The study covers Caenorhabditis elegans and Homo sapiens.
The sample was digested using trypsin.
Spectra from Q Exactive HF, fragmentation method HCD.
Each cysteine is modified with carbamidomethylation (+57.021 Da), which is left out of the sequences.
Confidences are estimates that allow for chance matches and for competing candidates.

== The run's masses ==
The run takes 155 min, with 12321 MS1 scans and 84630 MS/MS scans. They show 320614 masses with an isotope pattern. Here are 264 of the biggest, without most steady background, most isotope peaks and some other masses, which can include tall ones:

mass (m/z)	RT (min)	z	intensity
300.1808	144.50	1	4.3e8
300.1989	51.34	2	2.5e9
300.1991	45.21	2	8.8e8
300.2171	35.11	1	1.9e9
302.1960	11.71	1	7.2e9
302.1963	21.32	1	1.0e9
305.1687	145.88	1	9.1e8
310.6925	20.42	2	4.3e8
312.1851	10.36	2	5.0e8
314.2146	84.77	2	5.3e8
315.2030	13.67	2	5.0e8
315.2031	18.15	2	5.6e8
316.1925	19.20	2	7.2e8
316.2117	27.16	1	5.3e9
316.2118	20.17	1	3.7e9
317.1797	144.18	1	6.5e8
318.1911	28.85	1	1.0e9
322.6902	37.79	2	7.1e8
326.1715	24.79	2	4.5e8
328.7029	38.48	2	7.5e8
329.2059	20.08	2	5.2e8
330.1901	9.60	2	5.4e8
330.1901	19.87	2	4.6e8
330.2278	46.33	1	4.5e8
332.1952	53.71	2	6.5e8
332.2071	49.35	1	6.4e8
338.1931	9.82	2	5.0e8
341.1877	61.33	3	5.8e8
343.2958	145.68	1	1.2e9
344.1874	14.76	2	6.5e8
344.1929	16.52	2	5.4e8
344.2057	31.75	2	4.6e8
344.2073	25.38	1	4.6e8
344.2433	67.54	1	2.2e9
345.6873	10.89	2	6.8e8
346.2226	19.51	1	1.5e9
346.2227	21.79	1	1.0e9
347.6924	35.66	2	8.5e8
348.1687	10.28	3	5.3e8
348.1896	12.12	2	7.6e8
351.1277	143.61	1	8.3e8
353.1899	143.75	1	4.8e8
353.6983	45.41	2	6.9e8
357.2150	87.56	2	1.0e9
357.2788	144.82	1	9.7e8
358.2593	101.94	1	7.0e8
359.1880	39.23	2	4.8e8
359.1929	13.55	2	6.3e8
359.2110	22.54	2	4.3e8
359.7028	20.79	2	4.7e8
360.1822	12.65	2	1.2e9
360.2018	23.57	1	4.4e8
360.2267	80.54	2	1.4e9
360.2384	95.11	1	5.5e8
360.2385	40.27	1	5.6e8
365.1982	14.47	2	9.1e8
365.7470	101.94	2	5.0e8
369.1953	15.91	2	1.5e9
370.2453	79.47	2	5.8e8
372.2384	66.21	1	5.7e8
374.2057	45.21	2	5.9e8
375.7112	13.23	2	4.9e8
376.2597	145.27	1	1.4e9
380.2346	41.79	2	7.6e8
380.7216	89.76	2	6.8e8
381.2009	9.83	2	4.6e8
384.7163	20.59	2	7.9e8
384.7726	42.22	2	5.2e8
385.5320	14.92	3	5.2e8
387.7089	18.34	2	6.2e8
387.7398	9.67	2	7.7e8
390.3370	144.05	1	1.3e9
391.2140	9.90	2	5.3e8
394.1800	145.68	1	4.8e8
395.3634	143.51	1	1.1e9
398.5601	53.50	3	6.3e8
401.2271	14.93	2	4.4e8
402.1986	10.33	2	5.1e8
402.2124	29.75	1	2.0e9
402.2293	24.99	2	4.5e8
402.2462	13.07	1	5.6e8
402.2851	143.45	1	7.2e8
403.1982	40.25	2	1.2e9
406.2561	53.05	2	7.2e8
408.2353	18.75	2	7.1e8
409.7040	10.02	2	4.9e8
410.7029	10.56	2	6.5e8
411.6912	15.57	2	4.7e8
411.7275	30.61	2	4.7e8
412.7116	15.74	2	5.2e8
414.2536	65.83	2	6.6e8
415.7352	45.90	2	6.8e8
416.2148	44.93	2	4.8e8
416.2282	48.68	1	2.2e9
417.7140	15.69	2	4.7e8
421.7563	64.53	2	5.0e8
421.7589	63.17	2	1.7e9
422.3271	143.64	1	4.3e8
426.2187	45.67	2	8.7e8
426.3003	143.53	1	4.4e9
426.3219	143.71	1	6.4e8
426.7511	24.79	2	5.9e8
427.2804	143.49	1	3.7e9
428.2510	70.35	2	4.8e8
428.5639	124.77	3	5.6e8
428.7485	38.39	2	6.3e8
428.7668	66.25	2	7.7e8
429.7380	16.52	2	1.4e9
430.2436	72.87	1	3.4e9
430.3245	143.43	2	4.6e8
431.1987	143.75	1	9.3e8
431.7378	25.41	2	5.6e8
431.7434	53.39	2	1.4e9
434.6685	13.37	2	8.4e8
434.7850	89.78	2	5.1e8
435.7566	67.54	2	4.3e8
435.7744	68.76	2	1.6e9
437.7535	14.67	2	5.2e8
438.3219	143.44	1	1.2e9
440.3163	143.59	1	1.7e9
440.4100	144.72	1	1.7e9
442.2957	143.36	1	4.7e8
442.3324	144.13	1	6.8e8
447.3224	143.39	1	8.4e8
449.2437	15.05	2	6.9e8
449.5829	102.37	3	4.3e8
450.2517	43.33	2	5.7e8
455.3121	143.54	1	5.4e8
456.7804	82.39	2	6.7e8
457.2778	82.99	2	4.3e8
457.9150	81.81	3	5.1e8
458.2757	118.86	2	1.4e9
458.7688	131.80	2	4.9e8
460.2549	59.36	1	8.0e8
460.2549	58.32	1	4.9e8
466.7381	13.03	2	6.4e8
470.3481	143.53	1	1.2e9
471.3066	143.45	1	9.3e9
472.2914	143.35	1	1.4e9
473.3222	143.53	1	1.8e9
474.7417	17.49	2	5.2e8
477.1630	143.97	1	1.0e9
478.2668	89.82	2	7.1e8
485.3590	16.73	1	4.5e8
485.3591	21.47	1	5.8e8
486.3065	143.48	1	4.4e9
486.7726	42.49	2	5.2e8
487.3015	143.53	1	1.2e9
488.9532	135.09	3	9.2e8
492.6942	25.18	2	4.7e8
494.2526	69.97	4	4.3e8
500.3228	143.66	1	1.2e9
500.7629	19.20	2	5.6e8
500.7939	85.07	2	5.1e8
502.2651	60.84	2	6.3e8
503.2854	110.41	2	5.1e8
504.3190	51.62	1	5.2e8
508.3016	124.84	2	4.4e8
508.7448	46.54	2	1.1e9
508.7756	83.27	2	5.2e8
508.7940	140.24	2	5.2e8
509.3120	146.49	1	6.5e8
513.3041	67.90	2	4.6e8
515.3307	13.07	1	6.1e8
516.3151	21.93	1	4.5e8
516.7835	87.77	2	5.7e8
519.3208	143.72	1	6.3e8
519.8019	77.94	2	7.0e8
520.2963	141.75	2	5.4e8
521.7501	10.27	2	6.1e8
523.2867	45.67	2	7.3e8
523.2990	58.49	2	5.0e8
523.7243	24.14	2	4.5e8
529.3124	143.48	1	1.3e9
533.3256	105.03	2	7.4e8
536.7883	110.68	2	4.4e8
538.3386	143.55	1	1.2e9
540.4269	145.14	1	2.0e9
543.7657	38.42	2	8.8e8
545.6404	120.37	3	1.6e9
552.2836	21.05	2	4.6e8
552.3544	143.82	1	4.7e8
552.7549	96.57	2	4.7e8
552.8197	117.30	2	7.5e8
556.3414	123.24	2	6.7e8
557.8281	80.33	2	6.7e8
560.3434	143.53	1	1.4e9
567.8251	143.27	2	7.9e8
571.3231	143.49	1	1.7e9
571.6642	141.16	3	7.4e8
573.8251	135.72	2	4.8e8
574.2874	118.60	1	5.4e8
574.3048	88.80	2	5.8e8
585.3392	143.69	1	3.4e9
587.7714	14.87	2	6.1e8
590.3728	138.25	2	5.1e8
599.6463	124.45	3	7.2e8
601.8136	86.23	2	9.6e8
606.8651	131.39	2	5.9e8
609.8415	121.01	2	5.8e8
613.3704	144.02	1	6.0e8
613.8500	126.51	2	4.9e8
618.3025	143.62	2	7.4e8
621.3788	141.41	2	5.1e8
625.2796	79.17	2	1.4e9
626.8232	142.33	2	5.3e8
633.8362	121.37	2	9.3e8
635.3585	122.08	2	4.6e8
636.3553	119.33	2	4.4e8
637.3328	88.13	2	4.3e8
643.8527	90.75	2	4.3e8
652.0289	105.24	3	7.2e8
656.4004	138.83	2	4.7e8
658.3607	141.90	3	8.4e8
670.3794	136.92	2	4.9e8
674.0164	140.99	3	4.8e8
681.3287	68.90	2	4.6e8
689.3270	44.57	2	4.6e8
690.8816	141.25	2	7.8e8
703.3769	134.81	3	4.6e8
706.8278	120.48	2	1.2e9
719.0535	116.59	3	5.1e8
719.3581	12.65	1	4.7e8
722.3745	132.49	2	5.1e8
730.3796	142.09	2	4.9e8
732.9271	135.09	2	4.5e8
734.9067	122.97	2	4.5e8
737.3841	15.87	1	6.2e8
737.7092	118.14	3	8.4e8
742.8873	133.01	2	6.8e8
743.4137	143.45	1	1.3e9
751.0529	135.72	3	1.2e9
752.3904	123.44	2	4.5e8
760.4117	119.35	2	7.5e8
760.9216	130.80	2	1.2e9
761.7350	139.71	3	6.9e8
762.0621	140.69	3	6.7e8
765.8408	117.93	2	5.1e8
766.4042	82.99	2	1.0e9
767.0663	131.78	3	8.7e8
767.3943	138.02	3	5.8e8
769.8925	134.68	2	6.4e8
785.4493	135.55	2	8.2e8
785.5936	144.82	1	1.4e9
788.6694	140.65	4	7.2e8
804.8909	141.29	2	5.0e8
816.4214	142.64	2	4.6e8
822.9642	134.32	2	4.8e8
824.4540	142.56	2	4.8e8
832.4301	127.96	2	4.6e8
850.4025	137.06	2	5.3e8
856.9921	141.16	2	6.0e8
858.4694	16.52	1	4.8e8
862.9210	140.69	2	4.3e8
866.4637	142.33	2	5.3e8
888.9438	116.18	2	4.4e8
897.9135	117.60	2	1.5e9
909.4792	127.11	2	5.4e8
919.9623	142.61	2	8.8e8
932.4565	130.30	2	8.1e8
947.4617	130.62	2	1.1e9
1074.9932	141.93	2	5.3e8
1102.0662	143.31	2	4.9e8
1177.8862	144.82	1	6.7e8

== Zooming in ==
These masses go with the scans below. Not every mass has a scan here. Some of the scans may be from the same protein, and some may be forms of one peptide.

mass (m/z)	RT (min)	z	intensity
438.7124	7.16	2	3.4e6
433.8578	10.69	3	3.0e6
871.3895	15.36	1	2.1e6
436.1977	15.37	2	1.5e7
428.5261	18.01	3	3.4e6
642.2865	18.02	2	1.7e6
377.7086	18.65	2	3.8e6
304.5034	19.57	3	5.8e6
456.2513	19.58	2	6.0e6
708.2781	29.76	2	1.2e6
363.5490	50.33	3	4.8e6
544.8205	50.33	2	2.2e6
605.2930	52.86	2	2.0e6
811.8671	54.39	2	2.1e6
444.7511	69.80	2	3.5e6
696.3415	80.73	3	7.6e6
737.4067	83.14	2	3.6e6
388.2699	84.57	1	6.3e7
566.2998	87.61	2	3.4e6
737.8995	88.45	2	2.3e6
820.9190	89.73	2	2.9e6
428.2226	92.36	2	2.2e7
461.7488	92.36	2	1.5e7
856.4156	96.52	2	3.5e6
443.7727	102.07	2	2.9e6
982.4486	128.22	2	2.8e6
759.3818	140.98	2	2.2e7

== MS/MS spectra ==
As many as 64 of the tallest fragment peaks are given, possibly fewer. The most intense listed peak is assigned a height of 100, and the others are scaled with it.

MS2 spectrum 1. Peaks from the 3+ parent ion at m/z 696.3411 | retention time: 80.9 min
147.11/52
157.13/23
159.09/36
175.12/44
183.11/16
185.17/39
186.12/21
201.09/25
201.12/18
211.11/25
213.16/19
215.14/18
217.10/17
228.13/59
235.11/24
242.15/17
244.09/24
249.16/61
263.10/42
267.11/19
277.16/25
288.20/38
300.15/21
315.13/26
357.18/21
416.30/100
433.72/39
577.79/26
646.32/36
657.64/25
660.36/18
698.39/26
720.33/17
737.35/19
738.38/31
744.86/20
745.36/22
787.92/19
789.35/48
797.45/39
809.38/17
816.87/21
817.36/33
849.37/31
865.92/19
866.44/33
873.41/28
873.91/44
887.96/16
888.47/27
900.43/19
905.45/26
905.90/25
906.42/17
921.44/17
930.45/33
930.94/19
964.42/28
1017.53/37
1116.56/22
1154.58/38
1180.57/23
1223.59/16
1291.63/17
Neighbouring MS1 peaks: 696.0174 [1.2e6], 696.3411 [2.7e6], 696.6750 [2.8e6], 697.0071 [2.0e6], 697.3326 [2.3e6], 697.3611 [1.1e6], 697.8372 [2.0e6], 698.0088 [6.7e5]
Best match: VQELEHQLEDARFETDK, 0.90
From: E3 ubiquitin-protein ligase bre-1 (rfp-1, P34537)
Assignments:
147.11	y1
866.44	y7
433.72	y7^2+
1223.59	y10
744.86	y12^2+
809.38	y13^2+
865.92	y14^2+
228.13	b2
357.18	b3
921.44	y15-18^2+
211.11	b2-17
745.36	y12^2+ 13C

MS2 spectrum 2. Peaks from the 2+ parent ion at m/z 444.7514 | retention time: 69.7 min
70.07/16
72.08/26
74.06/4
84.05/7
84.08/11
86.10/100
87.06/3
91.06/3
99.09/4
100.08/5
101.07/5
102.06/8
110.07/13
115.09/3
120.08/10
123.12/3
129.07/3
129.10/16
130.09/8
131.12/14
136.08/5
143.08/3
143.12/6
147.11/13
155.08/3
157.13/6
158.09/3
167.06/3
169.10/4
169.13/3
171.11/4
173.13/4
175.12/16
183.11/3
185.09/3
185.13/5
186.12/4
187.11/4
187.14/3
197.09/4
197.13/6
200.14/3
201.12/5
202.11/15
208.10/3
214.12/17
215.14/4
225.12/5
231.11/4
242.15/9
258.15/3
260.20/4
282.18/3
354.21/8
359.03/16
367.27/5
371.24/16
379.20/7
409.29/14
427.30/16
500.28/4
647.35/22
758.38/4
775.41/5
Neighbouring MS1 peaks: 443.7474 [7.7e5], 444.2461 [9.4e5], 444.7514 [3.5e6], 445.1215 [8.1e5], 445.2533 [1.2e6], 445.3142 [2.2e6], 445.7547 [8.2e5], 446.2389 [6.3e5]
Best match: IQFEPVR, 0.99
From: E3 ubiquitin-protein ligase bre-1 (rfp-1, P34537)
Assignments:
175.12	y1
371.24	y3
500.28	y4
647.35	y5
775.41	y6
242.15	b2
158.09	y1-17
354.21	y3-17
758.38	y6-17
379.20	y6-18^2+
225.12	b2-17
169.13	internal PV-28
197.13	internal PV
70.07	immonium P
72.08	immonium V
84.05	immonium E-18
86.10	immonium L/I
101.07	immonium Q
102.06	immonium E
120.08	immonium F

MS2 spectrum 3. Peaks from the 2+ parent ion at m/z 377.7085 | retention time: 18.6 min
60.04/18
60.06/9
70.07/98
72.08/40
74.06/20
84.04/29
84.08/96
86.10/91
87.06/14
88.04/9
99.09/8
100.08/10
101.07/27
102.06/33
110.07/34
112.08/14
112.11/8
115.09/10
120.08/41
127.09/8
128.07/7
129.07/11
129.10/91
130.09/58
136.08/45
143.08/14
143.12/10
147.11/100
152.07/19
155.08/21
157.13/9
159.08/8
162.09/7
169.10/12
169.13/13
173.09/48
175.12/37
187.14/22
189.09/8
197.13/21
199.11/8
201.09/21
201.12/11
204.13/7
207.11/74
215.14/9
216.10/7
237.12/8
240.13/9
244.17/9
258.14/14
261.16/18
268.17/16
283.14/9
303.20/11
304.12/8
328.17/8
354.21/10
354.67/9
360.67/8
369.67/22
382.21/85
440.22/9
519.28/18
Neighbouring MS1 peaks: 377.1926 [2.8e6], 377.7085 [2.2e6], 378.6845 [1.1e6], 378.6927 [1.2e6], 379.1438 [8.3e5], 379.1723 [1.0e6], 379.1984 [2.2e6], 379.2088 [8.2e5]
Best match: VPGAGEPK, 0.55
From: Cathepsin F (CTSF, Q9UBX1, Homo sapiens), if the peptide is right
Assignments:
147.11	y1
244.17	y2
328.17	y7^2+
197.13	b2
382.21	b5
129.10	y1-18
130.09	y1-17
169.13	a2
354.21	a5
283.14	internal PGAG
70.07	immonium P
72.08	immonium V
84.04	immonium E-18
84.08	immonium K-17
102.06	immonium E

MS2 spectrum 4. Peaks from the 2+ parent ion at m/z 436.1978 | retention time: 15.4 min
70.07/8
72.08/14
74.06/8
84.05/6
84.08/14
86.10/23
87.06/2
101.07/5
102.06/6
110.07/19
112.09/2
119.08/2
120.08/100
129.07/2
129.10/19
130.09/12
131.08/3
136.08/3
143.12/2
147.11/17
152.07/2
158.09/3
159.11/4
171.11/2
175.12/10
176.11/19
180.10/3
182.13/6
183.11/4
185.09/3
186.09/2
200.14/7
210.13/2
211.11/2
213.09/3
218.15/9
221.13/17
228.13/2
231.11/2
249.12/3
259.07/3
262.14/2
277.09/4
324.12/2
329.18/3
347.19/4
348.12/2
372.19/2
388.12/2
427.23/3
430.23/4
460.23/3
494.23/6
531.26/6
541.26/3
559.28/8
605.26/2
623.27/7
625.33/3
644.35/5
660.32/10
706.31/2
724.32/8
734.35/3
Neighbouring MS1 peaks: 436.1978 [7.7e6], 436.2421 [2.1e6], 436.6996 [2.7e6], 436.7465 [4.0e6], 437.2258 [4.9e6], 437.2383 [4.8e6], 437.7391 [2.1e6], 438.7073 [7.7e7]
Best match: FTEM(ox)EAK, 0.99
From: Golgi apparatus protein 1 homolog (F14E5.2, Q19459)
Assignments:
147.11	y1
218.15	y2
347.19	y3
494.23	y4
623.27	y5
724.32	y6
249.12	b2
129.10	y1-18
130.09	y1-17
200.14	y2-18
329.18	y3-18
430.23	y4-64
559.28	y5-64
605.26	y5-18
660.32	y6-64
706.31	y6-18
231.11	b2-18
221.13	a2
259.07	internal EM(ox)-18
277.09	internal EM(ox)
348.12	internal M(ox)EA
74.06	immonium T
84.05	immonium E-18
84.08	immonium K-17
102.06	immonium E
120.08	immonium F

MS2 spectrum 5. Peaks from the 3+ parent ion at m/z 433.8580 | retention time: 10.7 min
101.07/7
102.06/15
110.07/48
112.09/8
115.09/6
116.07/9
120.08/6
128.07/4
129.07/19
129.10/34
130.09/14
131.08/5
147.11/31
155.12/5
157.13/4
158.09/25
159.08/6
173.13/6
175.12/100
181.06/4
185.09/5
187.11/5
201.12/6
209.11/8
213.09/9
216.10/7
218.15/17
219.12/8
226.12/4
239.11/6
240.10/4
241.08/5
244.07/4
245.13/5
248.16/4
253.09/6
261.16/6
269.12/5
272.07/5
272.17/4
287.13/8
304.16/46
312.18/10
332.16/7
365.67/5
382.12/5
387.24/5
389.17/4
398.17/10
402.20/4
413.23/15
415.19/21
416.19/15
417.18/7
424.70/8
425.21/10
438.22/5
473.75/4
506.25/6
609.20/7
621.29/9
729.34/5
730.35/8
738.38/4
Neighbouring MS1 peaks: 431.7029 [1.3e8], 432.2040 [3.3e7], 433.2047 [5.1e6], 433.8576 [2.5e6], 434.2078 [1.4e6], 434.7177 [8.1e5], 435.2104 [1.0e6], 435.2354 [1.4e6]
Best match: ECAHEM(ox)ITHR, 0.90
From: Golgi apparatus protein 1 homolog (F14E5.2, Q19459)
Assignments:
175.12	y1
312.18	y2
413.23	y3
158.09	y1-17
272.07	b2-18
609.20	b5-18
102.06	a1
110.07	immonium H
112.09	immonium R-17

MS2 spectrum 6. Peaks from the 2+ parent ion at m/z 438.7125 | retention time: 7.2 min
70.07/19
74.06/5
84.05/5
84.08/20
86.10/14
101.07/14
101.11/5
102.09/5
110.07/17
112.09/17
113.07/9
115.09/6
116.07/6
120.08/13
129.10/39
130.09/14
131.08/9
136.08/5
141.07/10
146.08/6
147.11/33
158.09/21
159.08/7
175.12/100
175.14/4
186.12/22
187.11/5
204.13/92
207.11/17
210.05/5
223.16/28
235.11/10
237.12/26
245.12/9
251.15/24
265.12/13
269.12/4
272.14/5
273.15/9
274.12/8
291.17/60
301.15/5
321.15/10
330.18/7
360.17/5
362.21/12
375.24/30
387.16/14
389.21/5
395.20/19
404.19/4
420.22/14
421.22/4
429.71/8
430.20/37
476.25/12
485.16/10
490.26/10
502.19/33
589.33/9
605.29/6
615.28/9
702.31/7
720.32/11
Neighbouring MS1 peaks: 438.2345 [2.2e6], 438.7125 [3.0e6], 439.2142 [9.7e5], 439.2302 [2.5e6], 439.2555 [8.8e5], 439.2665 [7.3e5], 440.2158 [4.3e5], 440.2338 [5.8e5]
Best match: RDDDLSR, 0.99
From: Cullin-1 (cul-1, Q17389)
Assignments:
175.12	y1
375.24	y3
490.26	y4
605.29	y5
720.32	y6
272.14	b2
387.16	b3
502.19	b4
615.28	b5
702.31	b6
158.09	y1-17
245.12	y2-17
237.12	y4-17^2+
485.16	b4-17
429.71	parent-18^2+
430.20	parent-17^2+
86.10	immonium L/I
112.09	immonium R-17

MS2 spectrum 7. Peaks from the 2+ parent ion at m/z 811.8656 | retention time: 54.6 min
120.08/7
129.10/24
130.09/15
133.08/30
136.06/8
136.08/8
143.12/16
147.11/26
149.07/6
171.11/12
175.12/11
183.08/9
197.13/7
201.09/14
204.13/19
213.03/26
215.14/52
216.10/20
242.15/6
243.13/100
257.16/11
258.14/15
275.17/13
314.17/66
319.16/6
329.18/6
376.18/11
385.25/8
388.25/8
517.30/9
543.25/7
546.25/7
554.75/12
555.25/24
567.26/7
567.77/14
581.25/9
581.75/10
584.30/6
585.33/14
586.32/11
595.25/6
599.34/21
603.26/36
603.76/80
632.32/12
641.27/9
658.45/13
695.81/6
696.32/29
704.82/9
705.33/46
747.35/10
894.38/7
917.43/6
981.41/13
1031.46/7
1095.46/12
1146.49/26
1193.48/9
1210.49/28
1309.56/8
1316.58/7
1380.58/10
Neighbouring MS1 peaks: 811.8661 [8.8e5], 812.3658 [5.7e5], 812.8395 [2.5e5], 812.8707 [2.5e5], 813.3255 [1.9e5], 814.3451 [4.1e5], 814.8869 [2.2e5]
Best match: IEAVDNSM(ox)DDELQK, 0.99
From: Golgi apparatus protein 1 homolog (F14E5.2, Q19459)
Assignments:
147.11	y1
275.17	y2
388.25	y3
517.30	y4
632.32	y5
747.35	y6
894.38	y7
981.41	y8
1095.46	y9
1210.49	y10
1309.56	y11
1380.58	y12
243.13	b2
314.17	b3
129.10	y1-18
130.09	y1-17
257.16	y2-18
258.14	y2-17
1031.46	y9-64
1146.49	y10-64
215.14	a2

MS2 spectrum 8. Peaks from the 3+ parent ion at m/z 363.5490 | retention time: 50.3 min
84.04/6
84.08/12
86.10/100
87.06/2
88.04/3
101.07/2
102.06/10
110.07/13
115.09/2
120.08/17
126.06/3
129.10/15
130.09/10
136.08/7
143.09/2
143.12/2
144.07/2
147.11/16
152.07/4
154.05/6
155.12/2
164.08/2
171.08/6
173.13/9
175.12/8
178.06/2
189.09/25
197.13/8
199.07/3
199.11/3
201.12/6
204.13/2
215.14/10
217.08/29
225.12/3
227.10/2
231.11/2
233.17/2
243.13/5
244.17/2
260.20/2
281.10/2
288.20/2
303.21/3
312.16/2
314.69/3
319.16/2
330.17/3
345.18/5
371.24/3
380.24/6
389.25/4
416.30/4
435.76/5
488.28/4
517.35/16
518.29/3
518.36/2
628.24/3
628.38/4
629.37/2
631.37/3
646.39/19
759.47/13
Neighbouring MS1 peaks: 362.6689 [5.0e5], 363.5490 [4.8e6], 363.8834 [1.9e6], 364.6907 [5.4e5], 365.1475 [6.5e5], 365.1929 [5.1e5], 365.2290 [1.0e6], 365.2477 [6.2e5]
Best match: LSELETLRK, 0.99
From: E3 ubiquitin-protein ligase bre-1 (rfp-1, P34537)
Assignments:
147.11	y1
303.21	y2
416.30	y3
517.35	y4
646.39	y5
759.47	y6
380.24	y6^2+
488.28	y8^2+
201.12	b2
330.17	b3
129.10	y1-18
130.09	y1-17
628.38	y5-18
314.69	y5-18^2+
371.24	y6-18^2+
435.76	y7-18^2+
312.16	b3-18
173.13	a2
189.09	internal SE-28
197.13	internal TL-18
199.07	internal SE-18
215.14	internal TL
217.08	internal SE
225.12	internal EL-18
243.13	internal EL
84.04	immonium E-18
84.08	immonium K-17
86.10	immonium L/I
102.06	immonium E

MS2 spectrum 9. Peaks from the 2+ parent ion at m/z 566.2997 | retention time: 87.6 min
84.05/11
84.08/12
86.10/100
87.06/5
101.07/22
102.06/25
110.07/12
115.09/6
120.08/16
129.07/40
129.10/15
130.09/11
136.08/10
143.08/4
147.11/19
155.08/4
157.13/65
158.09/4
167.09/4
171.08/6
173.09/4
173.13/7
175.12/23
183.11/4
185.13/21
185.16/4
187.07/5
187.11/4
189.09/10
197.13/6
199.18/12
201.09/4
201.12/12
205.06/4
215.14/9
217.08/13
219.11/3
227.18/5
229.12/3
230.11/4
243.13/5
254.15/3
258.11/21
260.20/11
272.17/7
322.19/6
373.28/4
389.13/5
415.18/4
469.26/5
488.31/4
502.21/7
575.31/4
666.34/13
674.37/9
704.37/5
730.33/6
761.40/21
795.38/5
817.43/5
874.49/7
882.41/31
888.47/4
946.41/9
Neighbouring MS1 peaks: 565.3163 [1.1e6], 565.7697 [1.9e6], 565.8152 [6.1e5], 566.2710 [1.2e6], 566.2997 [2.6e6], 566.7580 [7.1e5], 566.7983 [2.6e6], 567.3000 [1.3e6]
Best match: GAELSGEDLLK, 0.99
From: Cullin-1 (cul-1, Q17389)
Assignments:
147.11	y1
260.20	y2
373.28	y3
488.31	y4
674.37	y6
761.40	y7
874.49	y8
129.07	b2
258.11	b3
129.10	y1-18
130.09	y1-17
101.07	a2
230.11	a3
389.13	internal SGED
84.05	immonium E-18
84.08	immonium K-17
86.10	immonium L/I
102.06	immonium E

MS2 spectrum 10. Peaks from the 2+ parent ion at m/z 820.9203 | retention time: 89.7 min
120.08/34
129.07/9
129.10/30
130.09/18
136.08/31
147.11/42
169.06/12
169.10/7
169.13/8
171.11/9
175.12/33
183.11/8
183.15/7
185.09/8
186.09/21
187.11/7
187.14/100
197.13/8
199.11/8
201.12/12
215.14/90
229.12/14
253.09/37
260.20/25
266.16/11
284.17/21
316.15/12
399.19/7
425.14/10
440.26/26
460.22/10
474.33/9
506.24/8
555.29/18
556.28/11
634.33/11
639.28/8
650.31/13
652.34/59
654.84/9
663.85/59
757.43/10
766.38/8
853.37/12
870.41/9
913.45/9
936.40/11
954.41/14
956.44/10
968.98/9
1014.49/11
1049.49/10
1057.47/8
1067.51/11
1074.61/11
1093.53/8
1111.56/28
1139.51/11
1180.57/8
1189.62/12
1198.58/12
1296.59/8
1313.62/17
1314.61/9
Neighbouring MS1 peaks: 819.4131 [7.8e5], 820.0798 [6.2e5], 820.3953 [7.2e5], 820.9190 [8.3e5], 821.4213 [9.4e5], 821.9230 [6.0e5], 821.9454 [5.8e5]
Best match: TLIDSPTFNPN(deam)GVHK, 0.99
From: E3 ubiquitin-protein ligase bre-1 (rfp-1, P34537)
Assignments:
147.11	y1
284.17	y2
440.26	y4
555.29	y5
652.34	y6
766.38	y7
913.45	y8
1014.49	y9
1111.56	y10
556.28	y10^2+
1198.58	y11
1313.62	y12
215.14	b2
129.10	y1-18
130.09	y1-17
266.16	y2-18
1093.53	y10-18
1180.57	y11-18
1296.59	y12-17
197.13	b2-18
187.14	a2
171.11	internal PT-28
185.09	internal SP
199.11	internal PT
201.12	internal ID-28
229.12	internal ID
316.15	internal IDS
460.22	internal PTFN
506.24	internal PN(deam)GVH
120.08	immonium F

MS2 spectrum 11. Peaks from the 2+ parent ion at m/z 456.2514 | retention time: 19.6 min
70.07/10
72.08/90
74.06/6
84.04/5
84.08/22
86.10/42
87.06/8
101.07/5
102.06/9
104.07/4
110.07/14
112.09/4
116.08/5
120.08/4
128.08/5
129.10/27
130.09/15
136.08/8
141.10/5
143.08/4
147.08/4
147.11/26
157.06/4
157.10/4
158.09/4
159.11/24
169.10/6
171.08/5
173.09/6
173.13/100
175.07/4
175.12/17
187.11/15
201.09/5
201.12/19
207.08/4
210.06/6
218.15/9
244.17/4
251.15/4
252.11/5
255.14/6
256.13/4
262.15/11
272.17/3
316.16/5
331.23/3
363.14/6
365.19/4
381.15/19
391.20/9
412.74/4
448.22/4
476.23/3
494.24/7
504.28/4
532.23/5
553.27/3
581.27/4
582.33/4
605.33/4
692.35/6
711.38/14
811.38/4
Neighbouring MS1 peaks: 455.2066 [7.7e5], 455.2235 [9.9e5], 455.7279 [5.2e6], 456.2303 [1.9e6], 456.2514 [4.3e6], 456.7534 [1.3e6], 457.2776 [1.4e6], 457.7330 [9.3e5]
Best match: SLENHIAK, 0.98
From: Cullin-1 (cul-1, Q17389) (or a close relative)
Assignments:
147.11	y1
218.15	y2
331.23	y3
582.33	y5
711.38	y6
412.74	y7^2+
201.12	b2
581.27	b5
129.10	y1-18
130.09	y1-17
173.13	a2
553.27	a5
363.14	internal ENH-18
365.19	internal NHI
381.15	internal ENH
494.24	internal LENH
84.04	immonium E-18
84.08	immonium K-17
86.10	immonium L/I
87.06	immonium N
102.06	immonium E
110.07	immonium H

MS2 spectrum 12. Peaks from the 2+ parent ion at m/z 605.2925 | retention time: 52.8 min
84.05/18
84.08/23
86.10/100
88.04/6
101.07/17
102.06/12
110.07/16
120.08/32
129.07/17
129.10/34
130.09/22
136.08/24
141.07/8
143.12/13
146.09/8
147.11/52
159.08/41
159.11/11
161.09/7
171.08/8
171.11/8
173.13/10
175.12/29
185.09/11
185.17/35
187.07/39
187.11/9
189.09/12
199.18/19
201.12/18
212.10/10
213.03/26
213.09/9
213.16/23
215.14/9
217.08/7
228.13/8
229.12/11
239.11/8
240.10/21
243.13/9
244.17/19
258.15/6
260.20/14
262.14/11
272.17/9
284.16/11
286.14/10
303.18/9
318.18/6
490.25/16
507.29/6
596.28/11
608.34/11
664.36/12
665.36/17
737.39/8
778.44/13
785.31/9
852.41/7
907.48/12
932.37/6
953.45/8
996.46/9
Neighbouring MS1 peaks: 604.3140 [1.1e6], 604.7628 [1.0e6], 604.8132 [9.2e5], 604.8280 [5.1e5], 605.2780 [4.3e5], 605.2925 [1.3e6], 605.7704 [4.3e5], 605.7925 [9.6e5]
Best match: QQTDESNFLK, 0.99
From: E3 ubiquitin-protein ligase bre-1 (rfp-1, P34537)
Assignments:
147.11	y1
260.20	y2
608.34	y5
737.39	y6
852.41	y7
953.45	y8
129.10	y1-18
130.09	y1-17
239.11	b2-18
240.10	b2-17
785.31	b7-18
932.37	b8-18
101.07	a1
596.28	parent-18^2+
84.05	immonium E-18
84.08	immonium K-17
86.10	immonium L/I
88.04	immonium D
102.06	immonium E
120.08	immonium F

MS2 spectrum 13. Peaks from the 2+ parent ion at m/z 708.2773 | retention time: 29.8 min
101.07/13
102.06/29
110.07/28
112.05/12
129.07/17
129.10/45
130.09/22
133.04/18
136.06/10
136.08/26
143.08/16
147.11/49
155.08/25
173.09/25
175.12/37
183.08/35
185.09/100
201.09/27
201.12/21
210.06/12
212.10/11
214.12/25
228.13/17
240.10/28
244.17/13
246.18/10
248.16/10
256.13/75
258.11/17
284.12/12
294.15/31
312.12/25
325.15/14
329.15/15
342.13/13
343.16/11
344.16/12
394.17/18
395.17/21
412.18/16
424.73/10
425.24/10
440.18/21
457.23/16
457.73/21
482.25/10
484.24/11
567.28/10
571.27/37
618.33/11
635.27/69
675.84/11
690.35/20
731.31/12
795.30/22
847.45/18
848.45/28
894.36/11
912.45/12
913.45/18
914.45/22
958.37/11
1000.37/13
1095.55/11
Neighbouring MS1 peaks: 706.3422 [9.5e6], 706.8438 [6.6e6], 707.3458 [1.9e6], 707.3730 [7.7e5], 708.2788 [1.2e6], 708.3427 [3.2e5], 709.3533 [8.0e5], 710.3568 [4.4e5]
Best match: EAEQYCPEDM(ox)K, 0.99
From: Golgi apparatus protein 1 homolog (F14E5.2, Q19459)
Assignments:
147.11	y1
294.15	y2
635.27	y5
795.30	y6
958.37	y7
201.09	b2
129.10	y1-18
130.09	y1-17
571.27	y5-64
731.31	y6-64
894.36	y7-64
183.08	b2-18
312.12	b3-18
440.18	b4-18
102.06	a1
173.09	a2
329.15	internal AEQ
342.13	internal PED
101.07	immonium Q
133.04	immonium C(cam)
136.08	immonium Y

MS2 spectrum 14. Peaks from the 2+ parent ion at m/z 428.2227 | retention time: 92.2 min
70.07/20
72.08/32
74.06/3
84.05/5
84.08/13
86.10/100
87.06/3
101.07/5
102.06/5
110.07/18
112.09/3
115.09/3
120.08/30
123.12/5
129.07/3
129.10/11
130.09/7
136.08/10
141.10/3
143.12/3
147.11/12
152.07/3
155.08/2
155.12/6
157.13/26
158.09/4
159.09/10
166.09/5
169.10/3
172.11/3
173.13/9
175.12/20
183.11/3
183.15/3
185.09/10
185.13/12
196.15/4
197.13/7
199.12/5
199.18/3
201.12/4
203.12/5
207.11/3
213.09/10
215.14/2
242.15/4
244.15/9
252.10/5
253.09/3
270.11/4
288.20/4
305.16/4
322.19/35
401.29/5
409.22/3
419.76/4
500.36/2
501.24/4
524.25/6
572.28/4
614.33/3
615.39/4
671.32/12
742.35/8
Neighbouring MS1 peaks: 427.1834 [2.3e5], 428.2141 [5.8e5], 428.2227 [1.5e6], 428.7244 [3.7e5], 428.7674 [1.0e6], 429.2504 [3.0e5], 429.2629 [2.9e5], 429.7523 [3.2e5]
Best match: LAFSDFR, 0.98
From: Golgi apparatus protein 1 homolog (F14E5.2, Q19459)
Assignments:
175.12	y1
322.19	y2
524.25	y4
671.32	y5
742.35	y6
185.13	b2
158.09	y1-17
305.16	y2-17
157.13	a2
86.10	immonium L/I
112.09	immonium R-17
120.08	immonium F

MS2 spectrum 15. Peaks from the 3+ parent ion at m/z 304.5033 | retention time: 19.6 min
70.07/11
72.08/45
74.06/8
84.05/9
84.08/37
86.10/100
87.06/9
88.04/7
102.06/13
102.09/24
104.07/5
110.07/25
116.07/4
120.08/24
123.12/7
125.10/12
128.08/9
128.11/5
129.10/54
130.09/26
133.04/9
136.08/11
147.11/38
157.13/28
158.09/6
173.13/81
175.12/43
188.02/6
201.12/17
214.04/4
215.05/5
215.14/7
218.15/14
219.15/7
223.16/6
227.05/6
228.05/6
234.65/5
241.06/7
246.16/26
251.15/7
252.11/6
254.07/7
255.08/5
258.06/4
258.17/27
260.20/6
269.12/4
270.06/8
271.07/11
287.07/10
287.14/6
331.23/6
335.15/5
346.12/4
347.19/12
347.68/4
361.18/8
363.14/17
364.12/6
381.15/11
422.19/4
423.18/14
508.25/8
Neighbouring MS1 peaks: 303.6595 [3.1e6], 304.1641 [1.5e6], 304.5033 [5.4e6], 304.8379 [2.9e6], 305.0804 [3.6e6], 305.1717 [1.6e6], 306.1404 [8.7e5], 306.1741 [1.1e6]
Same neutral mass as scan 11, at another charge and at about the same time. Recurring here: scan 11's b2, y1, y2 and y3.
Best match: SLENHIAK, 0.98
From: Cullin-1 (cul-1, Q17389) (or a close relative)
Assignments:
147.11	y1
74.06	y1^2+
218.15	y2
331.23	y3
234.65	y4^2+
201.12	b2
347.68	b6^2+
129.10	y1-18
130.09	y1-17
347.19	y6-18^2+
173.13	a2
363.14	internal ENH-18
381.15	internal ENH
84.05	immonium E-18
84.08	immonium K-17
86.10	immonium L/I
87.06	immonium N
102.06	immonium E
110.07	immonium H

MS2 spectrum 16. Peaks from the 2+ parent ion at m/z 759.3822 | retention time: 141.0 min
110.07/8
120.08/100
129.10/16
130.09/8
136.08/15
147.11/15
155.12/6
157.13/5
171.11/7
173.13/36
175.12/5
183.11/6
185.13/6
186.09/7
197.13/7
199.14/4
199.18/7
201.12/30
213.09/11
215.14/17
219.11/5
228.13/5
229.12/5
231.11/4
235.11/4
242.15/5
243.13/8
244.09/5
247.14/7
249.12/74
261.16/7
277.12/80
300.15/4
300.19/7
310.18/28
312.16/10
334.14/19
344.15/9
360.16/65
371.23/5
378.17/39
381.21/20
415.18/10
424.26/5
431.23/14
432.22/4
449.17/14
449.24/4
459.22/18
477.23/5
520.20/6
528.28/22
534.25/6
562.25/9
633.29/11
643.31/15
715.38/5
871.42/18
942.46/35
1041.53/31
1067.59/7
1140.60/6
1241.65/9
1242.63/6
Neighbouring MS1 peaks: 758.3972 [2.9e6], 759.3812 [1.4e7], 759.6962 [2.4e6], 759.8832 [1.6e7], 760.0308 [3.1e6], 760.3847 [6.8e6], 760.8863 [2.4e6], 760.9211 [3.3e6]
Best match: FETVVALDDFAYK, 0.99
From: Ground-like domain-containing protein (grd-5, O16462)
Assignments:
147.11	y1
310.18	y2
381.21	y3
528.28	y4
643.31	y5
871.42	y7
942.46	y8
1041.53	y9
1140.60	y10
1241.65	y11
277.12	b2
378.17	b3
477.23	b4
129.10	y1-18
130.09	y1-17
360.16	b3-18
459.22	b4-18
249.12	a2
449.24	a4
157.13	internal AL-28
171.11	internal VA
173.13	internal TV-28
183.11	internal TV-18
185.13	internal AL
199.14	internal VV
201.12	internal TV
219.11	internal FA
229.12	internal LD
235.11	internal AY
300.15	internal ALD
300.19	internal TVV
334.14	internal DFA
344.15	internal LDD
371.23	internal TVVA
415.18	internal ALDD
449.17	internal DDFA
120.08	immonium F
136.08	immonium Y

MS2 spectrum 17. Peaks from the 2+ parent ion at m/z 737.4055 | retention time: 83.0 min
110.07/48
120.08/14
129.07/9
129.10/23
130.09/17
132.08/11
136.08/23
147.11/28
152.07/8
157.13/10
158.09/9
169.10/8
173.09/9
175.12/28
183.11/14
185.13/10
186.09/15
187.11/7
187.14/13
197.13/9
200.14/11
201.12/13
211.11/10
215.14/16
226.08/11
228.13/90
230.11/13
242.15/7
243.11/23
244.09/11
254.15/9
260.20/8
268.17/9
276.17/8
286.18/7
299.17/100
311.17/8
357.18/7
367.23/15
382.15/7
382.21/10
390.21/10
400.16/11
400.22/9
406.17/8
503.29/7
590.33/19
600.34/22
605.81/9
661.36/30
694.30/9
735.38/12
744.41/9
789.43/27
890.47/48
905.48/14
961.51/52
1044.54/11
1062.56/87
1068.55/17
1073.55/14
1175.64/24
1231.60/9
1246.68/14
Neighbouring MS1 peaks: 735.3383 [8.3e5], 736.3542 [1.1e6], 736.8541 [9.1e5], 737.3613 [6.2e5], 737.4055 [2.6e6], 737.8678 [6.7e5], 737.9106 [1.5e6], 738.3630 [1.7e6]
Best match: LNALTATQASINTR, 0.99
From: EGF-like domain-containing protein (kola-3, H2KYC9)
Assignments:
175.12	y1
276.17	y2
390.21	y3
503.29	y4
590.33	y5
661.36	y6
789.43	y7
890.47	y8
961.51	y9
1062.56	y10
1175.64	y11
1246.68	y12
228.13	b2
299.17	b3
158.09	y1-17
1044.54	y10-18
211.11	b2-17
200.14	a2
157.13	internal AL-28
173.09	internal TA
183.11	internal SI-18
185.13	internal AL
186.09	internal NA
187.14	internal LT-28
197.13	internal LT-18
201.12	internal SI
215.14	internal LT
230.11	internal TQ
268.17	internal ALT-18
286.18	internal ALT
400.22	internal NALT

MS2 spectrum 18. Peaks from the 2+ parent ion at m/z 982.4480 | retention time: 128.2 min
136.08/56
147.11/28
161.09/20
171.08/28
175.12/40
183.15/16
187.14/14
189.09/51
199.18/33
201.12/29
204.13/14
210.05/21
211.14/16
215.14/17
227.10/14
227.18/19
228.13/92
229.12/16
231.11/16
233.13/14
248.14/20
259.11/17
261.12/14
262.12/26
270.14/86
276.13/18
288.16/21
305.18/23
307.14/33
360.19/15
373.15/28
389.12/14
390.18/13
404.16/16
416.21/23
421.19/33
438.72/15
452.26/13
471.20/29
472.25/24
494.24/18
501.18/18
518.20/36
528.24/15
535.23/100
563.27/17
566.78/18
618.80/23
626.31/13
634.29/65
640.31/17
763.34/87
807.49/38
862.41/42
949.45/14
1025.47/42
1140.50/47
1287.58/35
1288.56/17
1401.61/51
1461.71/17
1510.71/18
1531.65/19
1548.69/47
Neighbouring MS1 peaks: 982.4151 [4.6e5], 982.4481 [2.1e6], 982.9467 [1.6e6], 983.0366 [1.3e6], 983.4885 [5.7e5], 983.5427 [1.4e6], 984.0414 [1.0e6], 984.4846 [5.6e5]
Best match: STVQFNFDYVEVNNCK, 0.99
From: EGF-like domain-containing protein (kola-3, H2KYC9)
Assignments:
147.11	y1
307.14	y2
421.19	y3
535.23	y4
634.29	y5
763.34	y6
862.41	y7
1025.47	y8
1140.50	y9
1287.58	y10
1401.61	y11
1548.69	y12
189.09	b2
288.16	b3
416.21	b4
563.27	b5
404.16	y3-17
518.20	y4-17
1531.65	y12-17
171.08	b2-18
270.14	b3-18
161.09	a2
201.12	internal TV
228.13	internal VQ
229.12	internal VE
248.14	internal QF-28
262.12	internal FN
276.13	internal QF
389.12	internal NNC
390.18	internal QFN
136.08	immonium Y

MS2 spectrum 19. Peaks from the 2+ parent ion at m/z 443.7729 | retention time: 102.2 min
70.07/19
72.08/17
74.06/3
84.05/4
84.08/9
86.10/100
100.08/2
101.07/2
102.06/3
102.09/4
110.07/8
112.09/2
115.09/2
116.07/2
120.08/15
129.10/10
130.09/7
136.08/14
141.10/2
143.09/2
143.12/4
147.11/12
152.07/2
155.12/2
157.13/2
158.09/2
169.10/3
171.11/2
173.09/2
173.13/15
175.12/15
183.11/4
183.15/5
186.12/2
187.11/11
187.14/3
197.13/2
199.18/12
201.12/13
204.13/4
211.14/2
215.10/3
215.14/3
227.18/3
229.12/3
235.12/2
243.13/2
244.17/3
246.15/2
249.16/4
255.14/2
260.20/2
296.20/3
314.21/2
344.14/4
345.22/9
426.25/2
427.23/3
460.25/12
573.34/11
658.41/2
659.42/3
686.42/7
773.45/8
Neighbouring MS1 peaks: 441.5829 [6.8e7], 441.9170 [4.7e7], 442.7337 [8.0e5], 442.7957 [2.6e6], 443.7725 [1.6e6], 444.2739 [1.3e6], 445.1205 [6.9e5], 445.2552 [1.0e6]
Best match: LSLIDVAR, 0.99
From: Venom protein (CELE_F21C10.11, Q95QK0)
Assignments:
175.12	y1
246.15	y2
345.22	y3
460.25	y4
573.34	y5
686.42	y6
773.45	y7
201.12	b2
314.21	b3
158.09	y1-17
183.11	b2-18
296.20	b3-18
173.13	a2
143.12	internal VA-28
171.11	internal VA
187.11	internal DV-28
199.18	internal LI-28
215.10	internal DV
227.18	internal LI
229.12	internal ID
72.08	immonium V
86.10	immonium L/I
112.09	immonium R-17

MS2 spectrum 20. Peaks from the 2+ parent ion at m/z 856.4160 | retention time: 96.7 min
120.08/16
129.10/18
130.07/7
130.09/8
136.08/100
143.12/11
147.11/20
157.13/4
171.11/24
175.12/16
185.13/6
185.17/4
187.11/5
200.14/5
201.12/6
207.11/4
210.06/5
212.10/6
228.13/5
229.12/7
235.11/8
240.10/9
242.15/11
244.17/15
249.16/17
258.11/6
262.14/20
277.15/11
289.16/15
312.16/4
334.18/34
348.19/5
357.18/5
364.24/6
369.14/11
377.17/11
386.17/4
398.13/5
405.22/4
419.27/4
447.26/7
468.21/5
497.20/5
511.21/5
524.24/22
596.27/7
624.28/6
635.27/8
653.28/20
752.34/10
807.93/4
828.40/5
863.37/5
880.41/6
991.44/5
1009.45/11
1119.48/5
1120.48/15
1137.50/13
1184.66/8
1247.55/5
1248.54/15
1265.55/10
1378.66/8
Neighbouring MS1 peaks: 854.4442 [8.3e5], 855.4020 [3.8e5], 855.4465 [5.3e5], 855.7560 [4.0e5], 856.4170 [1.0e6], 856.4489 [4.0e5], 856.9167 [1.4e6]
Best match: VAYLQQEQVEFDDK, 0.99
From: Golgi apparatus protein 1 homolog (F14E5.2, Q19459)
Assignments:
147.11	y1
262.14	y2
377.17	y3
524.24	y4
653.28	y5
752.34	y6
880.41	y7
1009.45	y8
1137.50	y9
1265.55	y10
1378.66	y11
171.11	b2
334.18	b3
447.26	b4
129.10	y1-18
130.09	y1-17
635.27	y5-18
863.37	y7-17
991.44	y8-18
1119.48	y9-18
1120.48	y9-17
1247.55	y10-18
1248.54	y10-17
624.28	y10-18^2+
143.12	a2
419.27	a4
200.14	internal QV-28
201.12	internal VE-28
207.11	internal AY-28
228.13	internal QV
229.12	internal VE
235.11	internal AY
240.10	internal QE-18
242.15	internal LQ
249.16	internal YL-28
258.11	internal QE
277.15	internal YL
348.19	internal AYL
357.18	internal EQV
386.17	internal QQE
405.22	internal YLQ
120.08	immonium F
136.08	immonium Y

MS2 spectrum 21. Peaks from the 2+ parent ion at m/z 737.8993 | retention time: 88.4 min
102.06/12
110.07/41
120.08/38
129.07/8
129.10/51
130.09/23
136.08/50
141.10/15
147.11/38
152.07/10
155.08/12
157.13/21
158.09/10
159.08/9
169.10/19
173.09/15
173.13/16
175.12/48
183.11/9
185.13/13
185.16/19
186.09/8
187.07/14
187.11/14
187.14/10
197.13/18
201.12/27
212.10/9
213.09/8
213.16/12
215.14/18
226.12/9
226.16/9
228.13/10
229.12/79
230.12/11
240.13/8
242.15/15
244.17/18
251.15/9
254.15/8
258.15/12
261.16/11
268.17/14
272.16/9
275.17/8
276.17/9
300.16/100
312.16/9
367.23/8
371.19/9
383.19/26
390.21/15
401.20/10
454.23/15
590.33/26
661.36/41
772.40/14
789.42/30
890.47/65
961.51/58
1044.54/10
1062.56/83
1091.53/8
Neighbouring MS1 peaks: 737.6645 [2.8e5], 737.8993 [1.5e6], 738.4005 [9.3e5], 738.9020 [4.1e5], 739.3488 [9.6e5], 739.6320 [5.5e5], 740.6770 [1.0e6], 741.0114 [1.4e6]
Relative to scan 17, the neutral mass is about 0.99 Da heavier. Shared peaks include that scan's y2, y3, y5, y6, y7, y8, y9 and y10. Shifted by that mass: scan 17's b2 to 229.12, b3 to 300.16.
Best match: LN(deam)ALTATQASINTR, 0.98
From: EGF-like domain-containing protein (kola-3, H2KYC9)
Assignments:
175.12	y1
276.17	y2
390.21	y3
590.33	y5
661.36	y6
789.42	y7
890.47	y8
961.51	y9
1062.56	y10
229.12	b2
300.16	b3
158.09	y1-17
772.40	y7-17
1044.54	y10-18
201.12	a2
272.16	a3
155.08	internal TA-18
157.13	internal AL-28
159.08	internal AS
173.09	internal TA
185.13	internal AL
187.07	internal N(deam)A
187.14	internal LT-28
197.13	internal LT-18
212.10	internal TQ-18
215.14	internal LT
228.13	internal IN
230.12	internal TQ
401.20	internal N(deam)ALT

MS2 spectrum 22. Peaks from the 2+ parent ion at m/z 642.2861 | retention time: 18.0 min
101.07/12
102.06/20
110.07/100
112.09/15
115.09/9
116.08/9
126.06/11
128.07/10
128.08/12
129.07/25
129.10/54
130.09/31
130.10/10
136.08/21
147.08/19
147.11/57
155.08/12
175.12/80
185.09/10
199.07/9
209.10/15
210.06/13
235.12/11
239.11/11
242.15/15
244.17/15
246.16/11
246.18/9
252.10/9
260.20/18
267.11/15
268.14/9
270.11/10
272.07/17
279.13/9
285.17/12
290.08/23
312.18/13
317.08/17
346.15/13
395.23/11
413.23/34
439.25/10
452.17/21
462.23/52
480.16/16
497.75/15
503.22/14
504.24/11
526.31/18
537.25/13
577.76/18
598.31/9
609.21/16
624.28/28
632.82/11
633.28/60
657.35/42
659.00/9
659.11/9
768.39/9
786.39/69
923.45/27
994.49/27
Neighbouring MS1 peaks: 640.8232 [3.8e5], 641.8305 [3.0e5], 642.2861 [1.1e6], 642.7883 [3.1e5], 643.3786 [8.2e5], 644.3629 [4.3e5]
Compared with scan 5, this peptide measures about 15.99 Da lighter. The peaks in common include scan 5's y1, y2 and y3.
Best match: ECAHEMITHR, 0.99
From: Golgi apparatus protein 1 homolog (F14E5.2, Q19459)
Assignments:
175.12	y1
312.18	y2
413.23	y3
526.31	y4
657.35	y5
786.39	y6
923.45	y7
462.23	y7^2+
994.49	y8
497.75	y8^2+
577.76	y9^2+
290.08	b2
768.39	y6-18
272.07	b2-18
480.16	b4-18
609.21	b5-18
102.06	a1
633.28	parent-18^2+
209.10	internal AH
239.11	internal TH
267.11	internal HE
110.07	immonium H
112.09	immonium R-17

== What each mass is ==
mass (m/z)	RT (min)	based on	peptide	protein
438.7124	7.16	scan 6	RDDDLSR	cul-1
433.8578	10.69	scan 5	ECAHEM(ox)ITHR	F14E5.2
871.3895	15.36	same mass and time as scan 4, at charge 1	FTEM(ox)EAK	F14E5.2
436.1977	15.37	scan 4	FTEM(ox)EAK	F14E5.2
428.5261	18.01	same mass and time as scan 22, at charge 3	ECAHEMITHR	F14E5.2
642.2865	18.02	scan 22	ECAHEMITHR	F14E5.2
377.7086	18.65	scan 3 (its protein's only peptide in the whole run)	VPGAGEPK (uncertain)	CTSF, if the peptide is right (rests on one peptide)
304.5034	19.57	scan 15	SLENHIAK	cul-1 (or a close relative)
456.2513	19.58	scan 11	SLENHIAK	cul-1 (or a close relative)
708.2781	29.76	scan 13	EAEQYCPEDM(ox)K	F14E5.2
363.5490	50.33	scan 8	LSELETLRK	rfp-1
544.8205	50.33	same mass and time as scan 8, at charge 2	LSELETLRK	rfp-1
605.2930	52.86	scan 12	QQTDESNFLK	rfp-1
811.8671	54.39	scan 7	IEAVDNSM(ox)DDELQK	F14E5.2
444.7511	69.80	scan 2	IQFEPVR	rfp-1
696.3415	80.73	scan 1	VQELEHQLEDARFETDK	rfp-1
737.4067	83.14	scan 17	LNALTATQASINTR	kola-3
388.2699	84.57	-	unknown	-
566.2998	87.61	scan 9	GAELSGEDLLK	cul-1
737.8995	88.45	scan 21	LN(deam)ALTATQASINTR	kola-3
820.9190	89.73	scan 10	TLIDSPTFNPN(deam)GVHK	rfp-1
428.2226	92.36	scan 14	LAFSDFR	F14E5.2
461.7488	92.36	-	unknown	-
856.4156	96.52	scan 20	VAYLQQEQVEFDDK	F14E5.2
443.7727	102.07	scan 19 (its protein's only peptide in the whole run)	LSLIDVAR	Venom protein (Q95QK0) (rests on one peptide)
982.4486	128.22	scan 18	STVQFNFDYVEVNNCK	kola-3
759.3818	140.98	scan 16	FETVVALDDFAYK	grd-5

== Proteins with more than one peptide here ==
- Scans 1, 2, 8, 10 and 12: 5 peptides of E3 ubiquitin-protein ligase bre-1 (rfp-1, P34537). These scans cover residues 29-35, 82-91, 172-186, 234-250 and 569-577 of its 837 residues.
- Scans 4, 5, 7, 13, 14, 20 and 22: 6 peptides of Golgi apparatus protein 1 homolog (F14E5.2, Q19459). These scans cover residues 150-156, 353-362, 625-631, 754-767, 824-837 and 900-910 of its 1149 residues.
- Scans 6, 9, 11 and 15: 3 peptides of Cullin-1 (cul-1, Q17389). These scans cover residues 103-113, 316-322 and 340-347 of its 780 residues. 1 of the peptides could also come from a close relative.
- Scans 17, 18 and 21: 2 peptides of EGF-like domain-containing protein (kola-3, H2KYC9). These scans cover residues 160-173 and 303-318 of its 506 residues.